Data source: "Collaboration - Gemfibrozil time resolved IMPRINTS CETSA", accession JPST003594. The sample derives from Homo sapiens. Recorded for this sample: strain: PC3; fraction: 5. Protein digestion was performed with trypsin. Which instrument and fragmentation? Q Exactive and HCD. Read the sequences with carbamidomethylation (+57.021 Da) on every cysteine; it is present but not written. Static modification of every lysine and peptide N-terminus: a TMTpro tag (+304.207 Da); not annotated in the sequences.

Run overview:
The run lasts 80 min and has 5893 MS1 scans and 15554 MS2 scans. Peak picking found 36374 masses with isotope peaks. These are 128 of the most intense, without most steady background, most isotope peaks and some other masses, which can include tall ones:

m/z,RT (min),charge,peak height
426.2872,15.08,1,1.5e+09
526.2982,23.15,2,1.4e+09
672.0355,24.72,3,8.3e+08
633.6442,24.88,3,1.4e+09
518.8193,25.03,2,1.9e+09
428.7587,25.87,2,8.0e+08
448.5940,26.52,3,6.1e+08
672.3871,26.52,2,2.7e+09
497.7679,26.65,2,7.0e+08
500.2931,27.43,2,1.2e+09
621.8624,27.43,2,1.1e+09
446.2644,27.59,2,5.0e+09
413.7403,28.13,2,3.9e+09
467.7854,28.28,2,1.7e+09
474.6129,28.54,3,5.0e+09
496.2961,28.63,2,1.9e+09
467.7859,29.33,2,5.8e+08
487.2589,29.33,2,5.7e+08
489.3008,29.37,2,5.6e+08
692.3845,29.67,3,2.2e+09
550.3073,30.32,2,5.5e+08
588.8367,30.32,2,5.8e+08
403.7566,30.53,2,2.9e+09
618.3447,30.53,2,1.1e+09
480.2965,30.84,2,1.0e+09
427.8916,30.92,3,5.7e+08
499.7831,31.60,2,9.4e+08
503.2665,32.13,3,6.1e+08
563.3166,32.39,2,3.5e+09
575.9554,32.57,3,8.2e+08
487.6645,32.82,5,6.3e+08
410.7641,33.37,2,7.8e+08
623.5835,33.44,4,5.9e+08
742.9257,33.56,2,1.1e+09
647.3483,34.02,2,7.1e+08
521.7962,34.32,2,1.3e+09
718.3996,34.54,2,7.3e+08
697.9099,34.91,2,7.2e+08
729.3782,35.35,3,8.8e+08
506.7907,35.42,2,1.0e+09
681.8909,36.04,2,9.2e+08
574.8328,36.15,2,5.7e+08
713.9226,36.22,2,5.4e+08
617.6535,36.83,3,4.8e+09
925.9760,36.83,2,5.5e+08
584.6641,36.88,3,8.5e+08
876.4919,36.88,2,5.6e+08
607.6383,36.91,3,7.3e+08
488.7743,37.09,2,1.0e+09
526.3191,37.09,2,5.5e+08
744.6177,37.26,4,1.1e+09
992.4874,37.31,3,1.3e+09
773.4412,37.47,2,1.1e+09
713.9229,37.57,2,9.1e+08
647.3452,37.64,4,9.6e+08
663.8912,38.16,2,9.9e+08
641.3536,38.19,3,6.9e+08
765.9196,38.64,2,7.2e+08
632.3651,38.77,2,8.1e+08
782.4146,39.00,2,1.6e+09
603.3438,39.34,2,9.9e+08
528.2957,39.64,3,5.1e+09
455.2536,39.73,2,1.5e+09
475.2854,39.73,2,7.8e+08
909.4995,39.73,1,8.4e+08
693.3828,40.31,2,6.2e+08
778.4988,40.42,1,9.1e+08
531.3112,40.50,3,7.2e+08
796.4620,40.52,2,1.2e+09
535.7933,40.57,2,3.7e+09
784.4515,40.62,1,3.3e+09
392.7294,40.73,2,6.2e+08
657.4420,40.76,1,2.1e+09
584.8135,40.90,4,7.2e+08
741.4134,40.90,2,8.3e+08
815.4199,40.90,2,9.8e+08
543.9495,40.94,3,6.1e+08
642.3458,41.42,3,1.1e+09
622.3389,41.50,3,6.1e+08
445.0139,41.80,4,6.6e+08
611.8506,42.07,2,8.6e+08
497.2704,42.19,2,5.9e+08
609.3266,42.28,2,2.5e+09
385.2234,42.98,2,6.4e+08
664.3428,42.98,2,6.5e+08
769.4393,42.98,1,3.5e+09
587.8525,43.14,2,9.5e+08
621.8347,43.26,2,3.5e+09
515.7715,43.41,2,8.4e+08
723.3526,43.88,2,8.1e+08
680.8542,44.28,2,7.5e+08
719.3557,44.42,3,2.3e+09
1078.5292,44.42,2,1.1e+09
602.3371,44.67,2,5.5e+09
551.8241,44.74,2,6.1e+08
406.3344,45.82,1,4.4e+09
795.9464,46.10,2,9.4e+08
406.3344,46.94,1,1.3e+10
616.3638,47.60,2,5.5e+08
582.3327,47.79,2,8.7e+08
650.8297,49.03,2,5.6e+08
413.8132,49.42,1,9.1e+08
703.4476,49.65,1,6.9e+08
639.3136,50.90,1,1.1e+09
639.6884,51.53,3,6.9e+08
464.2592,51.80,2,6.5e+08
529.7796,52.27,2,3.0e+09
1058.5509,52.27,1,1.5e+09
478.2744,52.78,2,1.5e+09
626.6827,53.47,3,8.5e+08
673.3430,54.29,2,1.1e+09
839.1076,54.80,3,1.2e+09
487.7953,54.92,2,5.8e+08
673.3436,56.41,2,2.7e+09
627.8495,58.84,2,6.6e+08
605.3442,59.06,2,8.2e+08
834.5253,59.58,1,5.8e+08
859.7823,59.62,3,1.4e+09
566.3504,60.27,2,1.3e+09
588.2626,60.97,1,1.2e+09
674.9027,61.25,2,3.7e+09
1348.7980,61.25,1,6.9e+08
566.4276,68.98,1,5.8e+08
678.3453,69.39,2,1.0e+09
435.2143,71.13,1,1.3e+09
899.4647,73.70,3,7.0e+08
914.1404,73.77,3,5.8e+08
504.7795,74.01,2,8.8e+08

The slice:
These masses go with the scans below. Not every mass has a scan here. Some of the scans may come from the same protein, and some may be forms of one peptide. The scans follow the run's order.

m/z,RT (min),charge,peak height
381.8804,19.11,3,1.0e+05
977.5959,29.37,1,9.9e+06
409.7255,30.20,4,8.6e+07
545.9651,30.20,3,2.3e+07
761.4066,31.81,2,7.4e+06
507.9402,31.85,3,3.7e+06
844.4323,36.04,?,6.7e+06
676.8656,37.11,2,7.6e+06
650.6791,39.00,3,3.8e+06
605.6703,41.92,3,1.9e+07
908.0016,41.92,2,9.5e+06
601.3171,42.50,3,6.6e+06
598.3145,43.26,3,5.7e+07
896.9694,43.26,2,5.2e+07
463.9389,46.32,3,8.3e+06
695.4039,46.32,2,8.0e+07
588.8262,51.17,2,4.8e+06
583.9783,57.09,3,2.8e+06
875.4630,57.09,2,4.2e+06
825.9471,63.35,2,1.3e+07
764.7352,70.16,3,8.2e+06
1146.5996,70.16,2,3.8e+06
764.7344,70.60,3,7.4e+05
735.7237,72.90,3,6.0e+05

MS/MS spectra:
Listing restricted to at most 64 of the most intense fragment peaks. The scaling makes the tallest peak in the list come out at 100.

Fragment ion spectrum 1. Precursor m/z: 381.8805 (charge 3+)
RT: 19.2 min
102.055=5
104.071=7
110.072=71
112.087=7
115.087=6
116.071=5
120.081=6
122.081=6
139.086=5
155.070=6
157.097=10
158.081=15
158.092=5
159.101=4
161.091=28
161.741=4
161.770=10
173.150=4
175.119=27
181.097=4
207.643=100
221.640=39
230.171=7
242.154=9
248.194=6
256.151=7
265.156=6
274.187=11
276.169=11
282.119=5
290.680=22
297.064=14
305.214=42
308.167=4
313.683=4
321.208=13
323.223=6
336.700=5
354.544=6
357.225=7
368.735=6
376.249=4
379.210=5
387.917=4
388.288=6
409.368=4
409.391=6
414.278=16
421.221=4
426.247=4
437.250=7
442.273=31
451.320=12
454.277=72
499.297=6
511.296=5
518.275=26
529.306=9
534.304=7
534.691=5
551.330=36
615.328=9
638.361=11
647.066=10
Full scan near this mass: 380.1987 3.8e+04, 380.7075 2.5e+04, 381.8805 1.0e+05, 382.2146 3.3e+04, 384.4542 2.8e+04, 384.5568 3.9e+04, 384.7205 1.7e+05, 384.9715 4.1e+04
First choice: HSPPM[+15.9949]VR (firm)
Protein: Phosphoribosyl pyrophosphate synthase-associated protein 2 (PRPSAP2, O60256)
Annotated peaks: 110.072 (immonium H), 112.087 (immonium R-NH3), 158.092 (y1-NH3), 175.119 (y1), 221.640 (b1++), 256.151 (b2-H2O++), 265.156 (b2++), 274.187 (y2), 276.169 (y5-CH4SO++), 305.214 (intact tag), 308.167 (y5++), 313.683 (b3++), 357.225 (y3-CH4SO), 414.278 (a1), 421.221 (y3), 442.273 (b1), 454.277 (y4-CH4SO), 511.296 (b2-H2O), 518.275 (y4), 529.306 (b2), 551.330 (y5-CH4SO), 615.328 (y5), 638.361 (y6-CH4SO)

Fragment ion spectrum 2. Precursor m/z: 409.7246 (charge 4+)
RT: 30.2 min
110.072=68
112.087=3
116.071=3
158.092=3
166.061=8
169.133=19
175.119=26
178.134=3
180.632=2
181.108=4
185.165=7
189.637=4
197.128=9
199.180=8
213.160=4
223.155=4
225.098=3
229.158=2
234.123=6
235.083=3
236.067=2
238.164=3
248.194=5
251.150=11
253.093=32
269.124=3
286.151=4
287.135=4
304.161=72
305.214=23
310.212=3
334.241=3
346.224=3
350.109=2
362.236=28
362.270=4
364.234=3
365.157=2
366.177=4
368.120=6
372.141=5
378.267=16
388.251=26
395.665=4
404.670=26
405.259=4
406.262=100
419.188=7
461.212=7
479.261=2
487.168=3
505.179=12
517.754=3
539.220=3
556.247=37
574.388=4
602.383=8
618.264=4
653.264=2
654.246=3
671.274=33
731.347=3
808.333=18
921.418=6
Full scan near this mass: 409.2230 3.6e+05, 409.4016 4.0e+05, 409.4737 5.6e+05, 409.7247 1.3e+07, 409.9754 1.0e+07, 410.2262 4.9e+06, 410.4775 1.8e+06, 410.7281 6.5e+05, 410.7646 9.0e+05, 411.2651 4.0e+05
First choice: TPVLLHDHDER (firm)
Protein: Aminoacylase-1 (ACY1, Q03154)
Annotated peaks: 110.072 (immonium H), 112.087 (immonium R-NH3), 158.092 (y1-NH3), 169.133 (internal-PV-CO), 175.119 (y1), 185.165 (internal-VL-CO), 197.128 (internal-PV), 213.160 (internal-VL), 223.155 (internal-LH-CO), 225.098 (internal-HD-CO), 251.150 (internal-LH), 253.093 (internal-HD), 286.151 (y2-H2O), 287.135 (y2-NH3), 304.161 (y2), 305.214 (intact tag), 310.212 (internal-PVL), 364.234 (internal-LLH), 366.177 (internal-LHD), 368.120 (internal-DHD), 378.267 (a1), 395.665 (y6-H2O++), 404.670 (y6++), 406.262 (b1), 419.188 (y3), 461.212 (y7++), 479.261 (internal-LLHD), 505.179 (internal-HDHD), 517.754 (y8++), 539.220 (y4-NH3), 556.247 (y4), 574.388 (a3), 602.383 (b3), 653.264 (y5-H2O), 654.246 (y5-NH3), 671.274 (y5), 808.333 (y6), 921.418 (y7)

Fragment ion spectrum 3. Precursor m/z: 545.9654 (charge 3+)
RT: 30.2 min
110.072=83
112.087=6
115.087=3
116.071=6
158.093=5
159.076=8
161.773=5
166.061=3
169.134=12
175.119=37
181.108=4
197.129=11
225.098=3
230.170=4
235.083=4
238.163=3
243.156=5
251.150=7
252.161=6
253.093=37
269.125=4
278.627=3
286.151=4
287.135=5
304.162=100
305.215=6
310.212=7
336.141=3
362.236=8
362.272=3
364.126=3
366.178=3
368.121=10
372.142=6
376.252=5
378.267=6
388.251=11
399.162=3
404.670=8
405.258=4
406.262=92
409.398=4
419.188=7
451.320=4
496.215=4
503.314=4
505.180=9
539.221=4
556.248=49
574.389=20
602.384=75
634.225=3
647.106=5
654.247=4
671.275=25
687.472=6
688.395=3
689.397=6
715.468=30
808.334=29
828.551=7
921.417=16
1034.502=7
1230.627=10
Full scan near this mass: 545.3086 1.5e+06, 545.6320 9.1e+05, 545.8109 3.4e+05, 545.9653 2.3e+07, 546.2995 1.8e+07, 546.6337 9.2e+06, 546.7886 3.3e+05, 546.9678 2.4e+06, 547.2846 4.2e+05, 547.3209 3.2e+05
Same neutral mass as scan 2, in a different charge state and at about the same time. Recurring here: that scan's y1, y2, y3, y4, y5, y6, y6++ and y7.
First choice: TPVLLHDHDER (firm)
Protein: Aminoacylase-1 (ACY1, Q03154)
Annotated peaks: 110.072 (immonium H), 112.087 (immonium R-NH3), 158.093 (y1-NH3), 169.134 (internal-PV-CO), 175.119 (y1), 197.129 (internal-PV), 225.098 (internal-HD-CO), 251.150 (internal-LH), 253.093 (internal-HD), 278.627 (y4++), 286.151 (y2-H2O), 287.135 (y2-NH3), 304.162 (y2), 305.215 (intact tag), 310.212 (internal-PVL), 336.141 (y5++), 366.178 (internal-LHD), 368.121 (internal-DHD), 378.267 (a1), 404.670 (y6++), 406.262 (b1), 419.188 (y3), 503.314 (b2), 505.180 (internal-HDHD), 539.221 (y4-NH3), 556.248 (y4), 574.389 (a3), 602.384 (b3), 654.247 (y5-NH3), 671.275 (y5), 687.472 (a4), 715.468 (b4), 808.334 (y6), 828.551 (b5), 921.417 (y7), 1034.502 (y8), 1230.627 (y10)

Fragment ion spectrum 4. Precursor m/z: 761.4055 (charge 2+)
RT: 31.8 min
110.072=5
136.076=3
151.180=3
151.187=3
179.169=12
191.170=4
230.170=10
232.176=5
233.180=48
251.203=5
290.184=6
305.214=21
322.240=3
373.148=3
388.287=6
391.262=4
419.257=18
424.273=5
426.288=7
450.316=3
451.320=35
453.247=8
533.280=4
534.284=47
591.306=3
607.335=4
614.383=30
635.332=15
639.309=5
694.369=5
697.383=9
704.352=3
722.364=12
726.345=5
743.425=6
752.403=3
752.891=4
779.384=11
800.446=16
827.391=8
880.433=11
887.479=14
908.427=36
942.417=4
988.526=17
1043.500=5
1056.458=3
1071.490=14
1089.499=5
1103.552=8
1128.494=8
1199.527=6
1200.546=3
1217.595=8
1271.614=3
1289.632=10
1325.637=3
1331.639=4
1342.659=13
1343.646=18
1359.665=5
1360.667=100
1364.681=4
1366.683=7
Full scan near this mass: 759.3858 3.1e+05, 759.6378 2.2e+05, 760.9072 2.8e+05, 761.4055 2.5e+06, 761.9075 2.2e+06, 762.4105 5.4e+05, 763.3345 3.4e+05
First choice: NDTSGEYK (firm)
Protein: Annexin A6 (ANXA6, P08133)
Annotated peaks: 136.076 (immonium Y), 305.214 (intact tag), 391.262 (a1), 419.257 (b1), 451.320 (y1), 534.284 (b2), 607.335 (a3), 614.383 (y2), 635.332 (b3), 694.369 (a4), 704.352 (b4-H2O), 722.364 (b4), 743.425 (y3), 752.403 (precursor-H2O++), 752.891 (precursor-NH3++), 779.384 (b5), 800.446 (y4), 880.433 (a6), 887.479 (y5), 908.427 (b6), 988.526 (y6), 1043.500 (a7), 1071.490 (b7), 1103.552 (y7)

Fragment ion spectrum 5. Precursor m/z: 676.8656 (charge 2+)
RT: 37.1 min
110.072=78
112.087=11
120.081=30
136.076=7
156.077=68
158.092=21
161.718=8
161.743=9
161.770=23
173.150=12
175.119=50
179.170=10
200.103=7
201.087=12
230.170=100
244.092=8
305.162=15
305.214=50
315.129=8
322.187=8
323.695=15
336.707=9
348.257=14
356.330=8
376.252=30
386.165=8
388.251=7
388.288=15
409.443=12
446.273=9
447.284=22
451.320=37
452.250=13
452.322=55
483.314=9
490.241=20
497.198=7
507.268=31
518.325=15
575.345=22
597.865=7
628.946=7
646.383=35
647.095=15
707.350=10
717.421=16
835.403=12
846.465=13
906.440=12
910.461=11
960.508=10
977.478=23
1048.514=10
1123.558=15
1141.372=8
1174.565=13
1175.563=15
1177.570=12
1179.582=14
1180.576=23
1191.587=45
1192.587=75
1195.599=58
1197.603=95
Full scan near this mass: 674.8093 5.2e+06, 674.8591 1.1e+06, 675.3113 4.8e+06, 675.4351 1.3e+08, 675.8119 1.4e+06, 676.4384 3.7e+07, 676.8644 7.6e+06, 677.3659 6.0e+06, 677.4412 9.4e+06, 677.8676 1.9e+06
First choice: AAAGAAENAFR (firm)
Protein: Secretory carrier-associated membrane protein 3 (SCAMP3, O14828)
Annotated peaks: 112.087 (immonium R-NH3), 120.081 (immonium F), 158.092 (y1-NH3), 175.119 (y1), 200.103 (internal-AAG), 305.162 (y2-NH3), 305.214 (intact tag), 315.129 (internal-AEN), 322.187 (y2), 348.257 (a1), 376.252 (b1), 386.165 (internal-AAEN), 447.284 (b2), 490.241 (y4-NH3), 507.268 (y4), 518.325 (b3), 575.345 (b4), 646.383 (b5), 707.350 (y6), 717.421 (b6), 835.403 (y8), 846.465 (b7), 906.440 (y9), 960.508 (b8), 977.478 (y10)

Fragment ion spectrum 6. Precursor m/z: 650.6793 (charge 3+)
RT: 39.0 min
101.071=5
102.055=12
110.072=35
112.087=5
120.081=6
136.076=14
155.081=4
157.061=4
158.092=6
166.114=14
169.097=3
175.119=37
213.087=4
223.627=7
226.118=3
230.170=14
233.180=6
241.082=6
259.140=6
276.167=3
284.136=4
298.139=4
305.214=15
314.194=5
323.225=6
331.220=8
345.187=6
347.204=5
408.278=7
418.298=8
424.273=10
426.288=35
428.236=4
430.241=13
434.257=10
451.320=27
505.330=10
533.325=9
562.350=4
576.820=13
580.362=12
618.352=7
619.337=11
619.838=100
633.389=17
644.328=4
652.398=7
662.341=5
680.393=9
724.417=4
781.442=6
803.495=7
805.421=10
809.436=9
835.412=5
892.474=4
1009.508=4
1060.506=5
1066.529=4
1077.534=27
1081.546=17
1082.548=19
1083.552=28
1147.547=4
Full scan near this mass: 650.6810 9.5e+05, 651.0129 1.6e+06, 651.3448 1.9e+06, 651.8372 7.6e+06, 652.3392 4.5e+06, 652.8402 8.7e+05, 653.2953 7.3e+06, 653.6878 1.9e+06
First choice: LSQIGVENTEEN[+0.9840]RR (good)
Protein: Fructose-bisphosphate aldolase C (ALDOC, P09972)
Annotated peaks: 101.071 (immonium Q), 102.055 (immonium E), 112.087 (immonium R-NH3), 158.092 (y1-NH3), 166.114 (y2++), 175.119 (y1), 223.627 (y3++), 305.214 (intact tag), 314.194 (y2-NH3), 331.220 (y2), 418.298 (b1), 428.236 (y3-H2O), 505.330 (b2), 633.389 (b3), 803.495 (b5)

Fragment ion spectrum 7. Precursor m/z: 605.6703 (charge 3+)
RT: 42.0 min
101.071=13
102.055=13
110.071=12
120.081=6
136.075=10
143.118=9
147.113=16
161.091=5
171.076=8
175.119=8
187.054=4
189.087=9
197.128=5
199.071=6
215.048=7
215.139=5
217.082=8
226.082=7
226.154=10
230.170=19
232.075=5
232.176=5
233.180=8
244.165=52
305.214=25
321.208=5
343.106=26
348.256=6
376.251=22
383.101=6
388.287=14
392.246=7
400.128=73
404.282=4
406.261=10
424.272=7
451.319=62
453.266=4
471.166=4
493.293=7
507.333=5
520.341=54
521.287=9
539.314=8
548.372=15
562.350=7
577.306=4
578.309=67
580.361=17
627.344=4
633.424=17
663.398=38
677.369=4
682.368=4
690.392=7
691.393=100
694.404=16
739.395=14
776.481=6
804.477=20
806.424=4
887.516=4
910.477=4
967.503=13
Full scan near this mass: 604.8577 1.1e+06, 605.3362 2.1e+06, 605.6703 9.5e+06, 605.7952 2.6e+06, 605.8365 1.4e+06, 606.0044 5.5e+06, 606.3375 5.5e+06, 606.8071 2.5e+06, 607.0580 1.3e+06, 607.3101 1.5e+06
First choice: SEGLITSENEK (firm)
Protein: Tyrosine-protein phosphatase non-receptor type 12 (PTPN12, Q05209)
Annotated peaks: 102.055 (immonium E), 305.214 (intact tag), 392.246 (b1), 451.319 (y1), 493.293 (a2), 521.287 (b2), 562.350 (y2-H2O), 578.309 (b3), 580.361 (y2), 663.398 (a4), 691.393 (b4), 694.404 (y3), 776.481 (a5), 804.477 (b5), 806.424 (y4-NH3), 887.516 (b6-H2O), 910.477 (y5)

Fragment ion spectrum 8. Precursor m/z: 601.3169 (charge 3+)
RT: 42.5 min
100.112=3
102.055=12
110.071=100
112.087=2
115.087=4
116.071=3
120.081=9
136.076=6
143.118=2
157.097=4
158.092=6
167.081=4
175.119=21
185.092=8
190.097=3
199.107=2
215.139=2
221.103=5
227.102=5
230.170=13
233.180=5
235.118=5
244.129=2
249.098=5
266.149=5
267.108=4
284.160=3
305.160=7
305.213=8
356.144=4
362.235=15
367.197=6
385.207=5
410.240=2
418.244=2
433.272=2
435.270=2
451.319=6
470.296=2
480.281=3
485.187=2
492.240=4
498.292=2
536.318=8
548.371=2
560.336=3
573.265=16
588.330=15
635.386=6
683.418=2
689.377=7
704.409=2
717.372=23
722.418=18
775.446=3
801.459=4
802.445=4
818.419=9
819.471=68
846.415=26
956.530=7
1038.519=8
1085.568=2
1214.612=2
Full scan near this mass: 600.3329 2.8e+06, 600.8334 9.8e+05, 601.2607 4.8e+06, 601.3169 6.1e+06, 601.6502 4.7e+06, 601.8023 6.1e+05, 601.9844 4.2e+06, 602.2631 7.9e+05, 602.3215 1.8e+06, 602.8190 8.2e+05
First choice: GPEEEHPSVTLFR (firm)
Protein: Aminoacylase-1 (ACY1, Q03154)
Annotated peaks: 102.055 (immonium E), 110.071 (immonium H), 112.087 (immonium R-NH3), 120.081 (immonium F), 157.097 (internal-PS-CO), 158.092 (y1-NH3), 167.081 (internal-PS-H2O), 175.119 (y1), 185.092 (internal-PS), 199.107 (internal-PE-CO), 215.139 (internal-TL), 227.102 (internal-PE), 235.118 (internal-HP), 249.098 (internal-EH-H2O), 266.149 (internal-PSV-H2O), 267.108 (internal-EH), 284.160 (internal-PSV), 305.160 (y2-NH3), 305.213 (intact tag), 356.144 (internal-PEE), 362.235 (b1), 385.207 (internal-PSVT), 410.240 (y7++), 418.244 (y3-NH3), 435.270 (y3), 485.187 (internal-PEEE), 492.240 (b6++), 498.292 (internal-PSVTL), 536.318 (y4), 560.336 (a3), 588.330 (b3), 635.386 (y5), 689.377 (a4), 704.409 (y6-H2O), 717.372 (b4), 722.418 (y6), 801.459 (y7-H2O), 802.445 (y7-NH3), 818.419 (a5), 819.471 (y7), 846.415 (b5), 956.530 (y8), 1085.568 (y9), 1214.612 (y10)

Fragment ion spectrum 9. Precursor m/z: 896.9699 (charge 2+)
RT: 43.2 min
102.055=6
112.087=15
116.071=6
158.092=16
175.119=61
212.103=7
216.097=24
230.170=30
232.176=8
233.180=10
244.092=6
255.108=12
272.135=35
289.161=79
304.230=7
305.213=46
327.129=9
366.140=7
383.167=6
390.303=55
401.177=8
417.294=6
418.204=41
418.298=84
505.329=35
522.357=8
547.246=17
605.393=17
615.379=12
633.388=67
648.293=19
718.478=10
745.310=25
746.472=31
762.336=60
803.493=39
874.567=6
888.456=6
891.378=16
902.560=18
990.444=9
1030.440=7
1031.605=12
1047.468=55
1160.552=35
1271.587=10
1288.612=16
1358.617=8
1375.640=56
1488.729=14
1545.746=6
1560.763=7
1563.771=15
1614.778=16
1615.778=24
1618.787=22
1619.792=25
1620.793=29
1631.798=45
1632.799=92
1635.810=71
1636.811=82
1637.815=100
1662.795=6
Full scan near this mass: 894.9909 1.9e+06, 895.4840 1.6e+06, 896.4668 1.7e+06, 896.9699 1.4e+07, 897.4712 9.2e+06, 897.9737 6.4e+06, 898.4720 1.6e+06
Relative to scan 6, the neutral mass is about 157.09 Da lighter. Shared peaks include scan 6's b1, b2, b3, b5 and y1.
First choice: LSQIGVENTEENR (firm)
Protein: Fructose-bisphosphate aldolase C (ALDOC, P09972)
Annotated peaks: 102.055 (immonium E), 112.087 (immonium R-NH3), 158.092 (y1-NH3), 175.119 (y1), 216.097 (internal-SQ), 244.092 (internal-EN), 272.135 (y2-NH3), 289.161 (y2), 305.213 (intact tag), 390.303 (a1), 401.177 (y3-NH3), 418.204 (y3), 418.298 (b1), 505.329 (b2), 547.246 (y4), 605.393 (a3), 615.379 (b3-H2O), 633.388 (b3), 648.293 (y5), 718.478 (a4), 745.310 (y6-NH3), 746.472 (b4), 762.336 (y6), 803.493 (b5), 874.567 (a6), 888.456 (precursor-NH3++), 891.378 (y7), 902.560 (b6), 990.444 (y8), 1030.440 (y9-NH3), 1031.605 (b7), 1047.468 (y9), 1160.552 (y10), 1271.587 (y11-NH3), 1288.612 (y11), 1358.617 (y12-NH3), 1375.640 (y12)

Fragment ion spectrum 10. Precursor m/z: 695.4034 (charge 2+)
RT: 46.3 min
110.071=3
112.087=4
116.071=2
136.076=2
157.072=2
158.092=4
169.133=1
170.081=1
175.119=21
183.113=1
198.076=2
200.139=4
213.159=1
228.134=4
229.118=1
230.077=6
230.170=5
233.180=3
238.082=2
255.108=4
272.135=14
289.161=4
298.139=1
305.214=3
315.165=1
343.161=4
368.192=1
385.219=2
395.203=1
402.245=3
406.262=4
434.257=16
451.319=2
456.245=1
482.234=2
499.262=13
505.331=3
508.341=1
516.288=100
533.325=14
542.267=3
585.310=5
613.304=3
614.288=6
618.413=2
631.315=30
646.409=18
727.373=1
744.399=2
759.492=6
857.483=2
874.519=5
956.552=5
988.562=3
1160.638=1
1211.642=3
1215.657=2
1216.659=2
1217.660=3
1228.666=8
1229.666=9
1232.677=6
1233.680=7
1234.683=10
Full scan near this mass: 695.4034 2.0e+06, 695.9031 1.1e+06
First choice: EVLIN[+0.9840]NINR (firm)
Protein: Eukaryotic translation initiation factor 2 subunit 1 (EIF2S1, P05198)
Annotated peaks: 112.087 (immonium R-NH3), 158.092 (y1-NH3), 175.119 (y1), 200.139 (internal-NI-CO), 213.159 (internal-VL), 228.134 (internal-NI), 229.118 (internal-IN[+0.9840]), 230.077 (internal-N[+0.9840]N), 272.135 (y2-NH3), 289.161 (y2), 305.214 (intact tag), 343.161 (internal-IN[+0.9840]N), 385.219 (y3-NH3), 402.245 (y3), 406.262 (a1), 434.257 (b1), 456.245 (internal-LIN[+0.9840]N), 499.262 (y4-NH3), 505.331 (a2), 516.288 (y4), 533.325 (b2), 614.288 (y5-NH3), 618.413 (a3), 631.315 (y5), 646.409 (b3), 727.373 (y6-NH3), 744.399 (y6), 759.492 (b4), 857.483 (y7), 874.519 (b5), 956.552 (y8), 988.562 (b6)

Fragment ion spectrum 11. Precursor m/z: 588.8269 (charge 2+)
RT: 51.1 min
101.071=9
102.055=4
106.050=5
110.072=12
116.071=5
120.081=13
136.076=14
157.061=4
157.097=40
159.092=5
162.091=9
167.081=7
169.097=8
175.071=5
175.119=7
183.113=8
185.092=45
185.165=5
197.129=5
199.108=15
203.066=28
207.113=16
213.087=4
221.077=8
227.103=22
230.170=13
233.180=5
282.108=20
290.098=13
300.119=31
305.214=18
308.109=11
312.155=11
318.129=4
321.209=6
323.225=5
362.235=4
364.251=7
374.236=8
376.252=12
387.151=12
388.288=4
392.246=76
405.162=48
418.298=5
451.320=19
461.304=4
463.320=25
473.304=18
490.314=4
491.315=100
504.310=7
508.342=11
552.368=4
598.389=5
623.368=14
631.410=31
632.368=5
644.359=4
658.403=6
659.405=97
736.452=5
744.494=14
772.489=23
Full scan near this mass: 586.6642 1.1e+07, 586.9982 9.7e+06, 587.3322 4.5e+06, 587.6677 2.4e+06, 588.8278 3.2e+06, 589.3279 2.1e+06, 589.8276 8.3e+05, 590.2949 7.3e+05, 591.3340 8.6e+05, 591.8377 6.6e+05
First choice: SVPALPSDS (firm)
Protein: Aminoacylase-1 (ACY1, Q03154)
Annotated peaks: 106.050 (y1), 157.097 (internal-PS-CO), 167.081 (internal-PS-H2O), 169.097 (internal-PA), 185.092 (internal-PS), 197.129 (internal-VP), 203.066 (y2-H2O), 221.077 (y2), 282.108 (internal-PSD-H2O), 290.098 (y3-H2O), 300.119 (internal-PSD), 305.214 (intact tag), 308.109 (y3), 364.251 (a1), 387.151 (y4-H2O), 392.246 (b1), 405.162 (y4), 463.320 (a2), 473.304 (b2-H2O), 491.315 (b2), 631.410 (a4), 659.405 (b4), 744.494 (a5), 772.489 (b5)

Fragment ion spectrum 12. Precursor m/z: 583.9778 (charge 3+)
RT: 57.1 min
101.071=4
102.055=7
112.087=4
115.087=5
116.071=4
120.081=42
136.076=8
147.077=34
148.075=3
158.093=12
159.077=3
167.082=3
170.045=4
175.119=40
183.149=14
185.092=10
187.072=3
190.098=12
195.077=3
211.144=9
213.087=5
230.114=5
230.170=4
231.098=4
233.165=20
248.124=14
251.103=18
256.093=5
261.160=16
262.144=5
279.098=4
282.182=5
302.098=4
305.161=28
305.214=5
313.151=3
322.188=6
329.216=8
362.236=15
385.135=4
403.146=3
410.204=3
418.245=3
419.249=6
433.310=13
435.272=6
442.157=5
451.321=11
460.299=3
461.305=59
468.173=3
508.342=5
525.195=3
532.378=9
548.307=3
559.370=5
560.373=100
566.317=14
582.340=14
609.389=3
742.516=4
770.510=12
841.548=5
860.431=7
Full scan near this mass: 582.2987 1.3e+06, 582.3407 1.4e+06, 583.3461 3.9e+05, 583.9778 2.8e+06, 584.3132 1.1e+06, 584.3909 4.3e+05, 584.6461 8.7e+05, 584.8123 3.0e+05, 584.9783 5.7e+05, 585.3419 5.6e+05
First choice: GVVPLAGTDGETTTQ (firm)
Protein: Fructose-bisphosphate aldolase C (ALDOC, P09972)
Annotated peaks: 101.071 (immonium Q), 102.055 (immonium E), 147.077 (y1), 230.114 (y2-H2O), 231.098 (y2-NH3), 248.124 (y2), 282.182 (internal-PLA), 302.098 (internal-DGE), 305.214 (intact tag), 362.236 (b1), 403.146 (internal-TDGE), 433.310 (a2), 461.305 (b2), 532.378 (a3), 560.373 (b3), 742.516 (a5), 770.510 (b5), 841.548 (b6)

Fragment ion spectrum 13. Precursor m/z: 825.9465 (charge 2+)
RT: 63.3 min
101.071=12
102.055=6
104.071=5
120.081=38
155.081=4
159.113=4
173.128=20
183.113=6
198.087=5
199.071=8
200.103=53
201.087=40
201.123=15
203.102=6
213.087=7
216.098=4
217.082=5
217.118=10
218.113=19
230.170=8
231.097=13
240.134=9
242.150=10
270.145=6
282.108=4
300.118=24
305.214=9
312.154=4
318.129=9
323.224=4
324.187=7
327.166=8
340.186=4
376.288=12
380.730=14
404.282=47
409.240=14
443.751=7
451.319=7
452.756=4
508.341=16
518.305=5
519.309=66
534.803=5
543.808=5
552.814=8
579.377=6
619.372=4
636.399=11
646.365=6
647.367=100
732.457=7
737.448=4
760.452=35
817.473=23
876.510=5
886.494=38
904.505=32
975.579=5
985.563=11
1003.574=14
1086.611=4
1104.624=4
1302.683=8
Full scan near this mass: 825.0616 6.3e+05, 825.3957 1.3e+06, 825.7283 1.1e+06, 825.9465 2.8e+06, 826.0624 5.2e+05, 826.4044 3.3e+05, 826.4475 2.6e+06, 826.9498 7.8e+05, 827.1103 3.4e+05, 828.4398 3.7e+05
First choice: no confident match

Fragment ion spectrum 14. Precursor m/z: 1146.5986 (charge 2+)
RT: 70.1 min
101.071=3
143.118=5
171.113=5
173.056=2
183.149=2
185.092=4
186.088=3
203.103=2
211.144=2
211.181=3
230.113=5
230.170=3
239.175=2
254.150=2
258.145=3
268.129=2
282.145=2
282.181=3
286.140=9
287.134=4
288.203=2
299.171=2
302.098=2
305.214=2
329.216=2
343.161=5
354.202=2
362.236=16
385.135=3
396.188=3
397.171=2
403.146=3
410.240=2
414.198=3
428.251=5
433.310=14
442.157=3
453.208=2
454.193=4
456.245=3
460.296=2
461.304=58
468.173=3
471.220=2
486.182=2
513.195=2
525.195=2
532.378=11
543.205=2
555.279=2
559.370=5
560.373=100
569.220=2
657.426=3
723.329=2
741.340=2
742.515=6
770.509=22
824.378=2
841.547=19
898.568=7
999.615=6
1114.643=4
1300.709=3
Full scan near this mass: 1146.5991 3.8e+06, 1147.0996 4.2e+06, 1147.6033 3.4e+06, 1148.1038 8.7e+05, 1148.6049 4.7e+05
Against scan 12, this peptide measures about 542.27 Da heavier. The peaks in common include that scan's b1, b2, b3, b5 and b6.
First choice: GVVPLAGTDGETTTQGLDGLS (firm)
Protein: Fructose-bisphosphate aldolase C (ALDOC, P09972)
Annotated peaks: 101.071 (immonium Q), 143.118 (internal-GL-CO), 171.113 (internal-GL), 173.056 (internal-DG), 183.149 (internal-PL-CO), 185.092 (internal-TT-H2O), 186.088 (internal-QG), 203.103 (internal-TT), 211.144 (internal-PL), 230.113 (internal-TQ), 258.145 (y3-H2O), 282.181 (internal-PLA), 286.140 (internal-GLD), 287.134 (internal-TQG), 299.171 (internal-QGL), 302.098 (internal-DGE), 305.214 (intact tag), 343.161 (internal-GLDG), 362.236 (b1), 403.146 (internal-TDGE), 414.198 (internal-QGLD), 433.310 (a2), 461.304 (b2), 532.378 (a3), 555.279 (internal-PLAGTD), 560.373 (b3), 657.426 (b4), 742.515 (a5), 770.509 (b5), 841.547 (b6), 898.568 (b7), 999.615 (b8), 1114.643 (b9), 1300.709 (b11)

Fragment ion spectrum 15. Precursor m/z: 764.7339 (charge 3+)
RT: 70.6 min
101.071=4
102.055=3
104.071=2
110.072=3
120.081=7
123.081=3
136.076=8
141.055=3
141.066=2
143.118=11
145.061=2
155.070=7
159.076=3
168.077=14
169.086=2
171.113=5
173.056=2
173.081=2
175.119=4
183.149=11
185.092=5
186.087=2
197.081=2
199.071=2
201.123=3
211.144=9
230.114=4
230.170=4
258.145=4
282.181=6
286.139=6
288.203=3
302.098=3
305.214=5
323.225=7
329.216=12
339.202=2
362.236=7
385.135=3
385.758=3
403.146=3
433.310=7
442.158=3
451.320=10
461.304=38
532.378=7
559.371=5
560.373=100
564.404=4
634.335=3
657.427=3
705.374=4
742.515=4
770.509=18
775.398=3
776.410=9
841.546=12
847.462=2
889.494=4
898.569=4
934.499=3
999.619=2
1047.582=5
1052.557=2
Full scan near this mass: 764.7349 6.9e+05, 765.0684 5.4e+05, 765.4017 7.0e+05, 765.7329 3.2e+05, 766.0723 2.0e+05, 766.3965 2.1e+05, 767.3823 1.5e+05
Same neutral mass as scan 14, in a different charge state and at about the same time. The peaks in common include scan 14's b1, b2, b3, b4, b5, b6, b7 and b8.
First choice: GVVPLAGTDGETTTQGLDGLS (good)
Protein: Fructose-bisphosphate aldolase C (ALDOC, P09972)
Annotated peaks: 101.071 (immonium Q), 102.055 (immonium E), 141.066 (internal-GT-H2O), 143.118 (internal-GL-CO), 145.061 (internal-DG-CO), 159.076 (internal-GT), 171.113 (internal-GL), 173.056 (internal-DG), 183.149 (internal-PL-CO), 186.087 (internal-QG), 201.123 (y2-H2O), 211.144 (internal-PL), 230.114 (internal-TQ), 258.145 (y3-H2O), 282.181 (internal-PLA), 286.139 (internal-GLD), 302.098 (internal-DGE), 305.214 (intact tag), 339.202 (internal-PLAG), 362.236 (b1), 403.146 (internal-TDGE), 433.310 (a2), 461.304 (b2), 532.378 (a3), 560.373 (b3), 657.427 (b4), 742.515 (a5), 770.509 (b5), 841.546 (b6), 898.569 (b7), 999.619 (b8)

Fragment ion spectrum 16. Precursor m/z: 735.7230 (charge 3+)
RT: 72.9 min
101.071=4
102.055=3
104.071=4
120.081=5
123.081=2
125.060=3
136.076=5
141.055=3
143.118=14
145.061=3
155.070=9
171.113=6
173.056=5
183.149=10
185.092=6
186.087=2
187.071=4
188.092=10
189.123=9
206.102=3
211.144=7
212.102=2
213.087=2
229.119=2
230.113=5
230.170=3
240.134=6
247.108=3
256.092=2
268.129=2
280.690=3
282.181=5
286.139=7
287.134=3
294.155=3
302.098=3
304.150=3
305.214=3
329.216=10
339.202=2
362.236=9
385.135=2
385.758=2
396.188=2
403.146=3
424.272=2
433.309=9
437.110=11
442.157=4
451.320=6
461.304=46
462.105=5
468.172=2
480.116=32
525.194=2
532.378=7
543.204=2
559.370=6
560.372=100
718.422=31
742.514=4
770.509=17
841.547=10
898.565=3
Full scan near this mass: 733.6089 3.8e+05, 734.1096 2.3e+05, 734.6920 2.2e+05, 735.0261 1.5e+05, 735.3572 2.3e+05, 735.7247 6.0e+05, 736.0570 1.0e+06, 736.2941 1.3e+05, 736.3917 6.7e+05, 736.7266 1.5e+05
Against scan 15, this peptide measures about 87.03 Da lighter. The peaks in common include scan 15's b1, b2, b3, b5, b6 and b7.
First choice: GVVPLAGTDGETTTQGLDGL (good)
Protein: Fructose-bisphosphate aldolase C (ALDOC, P09972)
Annotated peaks: 101.071 (immonium Q), 102.055 (immonium E), 145.061 (internal-DG-CO), 171.113 (y2-H2O), 173.056 (internal-DG), 183.149 (internal-PL-CO), 186.087 (internal-QG), 187.071 (internal-GE), 189.123 (y2), 211.144 (internal-PL), 212.102 (internal-TQ-H2O), 229.119 (internal-LD), 230.113 (internal-TQ), 282.181 (internal-PLA), 286.139 (y3-H2O), 287.134 (internal-TQG), 302.098 (internal-DGE), 304.150 (y3), 305.214 (intact tag), 339.202 (internal-PLAG), 362.236 (b1), 403.146 (internal-TDGE), 433.309 (a2), 461.304 (b2), 532.378 (a3), 560.372 (b3), 742.514 (a5), 770.509 (b5), 841.547 (b6), 898.565 (b7)

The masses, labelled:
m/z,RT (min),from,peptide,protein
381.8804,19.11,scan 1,HSPPM[+15.9949]VR,PRPSAP2
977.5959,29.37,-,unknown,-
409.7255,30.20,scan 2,TPVLLHDHDER,ACY1
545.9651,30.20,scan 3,TPVLLHDHDER,ACY1
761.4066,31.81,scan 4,NDTSGEYK,ANXA6
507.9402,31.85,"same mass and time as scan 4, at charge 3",NDTSGEYK,ANXA6
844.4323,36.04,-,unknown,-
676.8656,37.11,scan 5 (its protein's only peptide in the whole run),AAAGAAENAFR,SCAMP3 (rests on one peptide)
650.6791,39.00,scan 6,LSQIGVENTEEN[+0.9840]RR,ALDOC
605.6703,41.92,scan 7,SEGLITSENEK,PTPN12
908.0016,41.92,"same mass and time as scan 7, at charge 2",SEGLITSENEK,PTPN12
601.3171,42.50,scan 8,GPEEEHPSVTLFR,ACY1
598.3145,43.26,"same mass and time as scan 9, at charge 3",LSQIGVENTEENR,ALDOC
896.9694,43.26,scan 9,LSQIGVENTEENR,ALDOC
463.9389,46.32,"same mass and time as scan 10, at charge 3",EVLIN[+0.9840]NINR,EIF2S1
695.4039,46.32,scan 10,EVLIN[+0.9840]NINR,EIF2S1
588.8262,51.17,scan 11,SVPALPSDS,ACY1
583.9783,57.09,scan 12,GVVPLAGTDGETTTQ,ALDOC
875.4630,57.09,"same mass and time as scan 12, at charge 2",GVVPLAGTDGETTTQ,ALDOC
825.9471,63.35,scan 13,unknown,-
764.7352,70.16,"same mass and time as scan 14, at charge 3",GVVPLAGTDGETTTQGLDGLS,ALDOC
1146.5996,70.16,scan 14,GVVPLAGTDGETTTQGLDGLS,ALDOC
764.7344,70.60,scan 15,GVVPLAGTDGETTTQGLDGLS,ALDOC
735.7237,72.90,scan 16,GVVPLAGTDGETTTQGLDGL,ALDOC

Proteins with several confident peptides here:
- Scans 2, 3, 8 and 11: 3 peptides of Aminoacylase-1 (ACY1, Q03154). These scans cover residues 5-17, 368-378 and 400-408 of its 408 residues.
- Scans 6, 9, 12, 14, 15 and 16: 5 peptides of Fructose-bisphosphate aldolase C (ALDOC, P09972). These scans cover residues 44-57 and 112-132 of its 364 residues.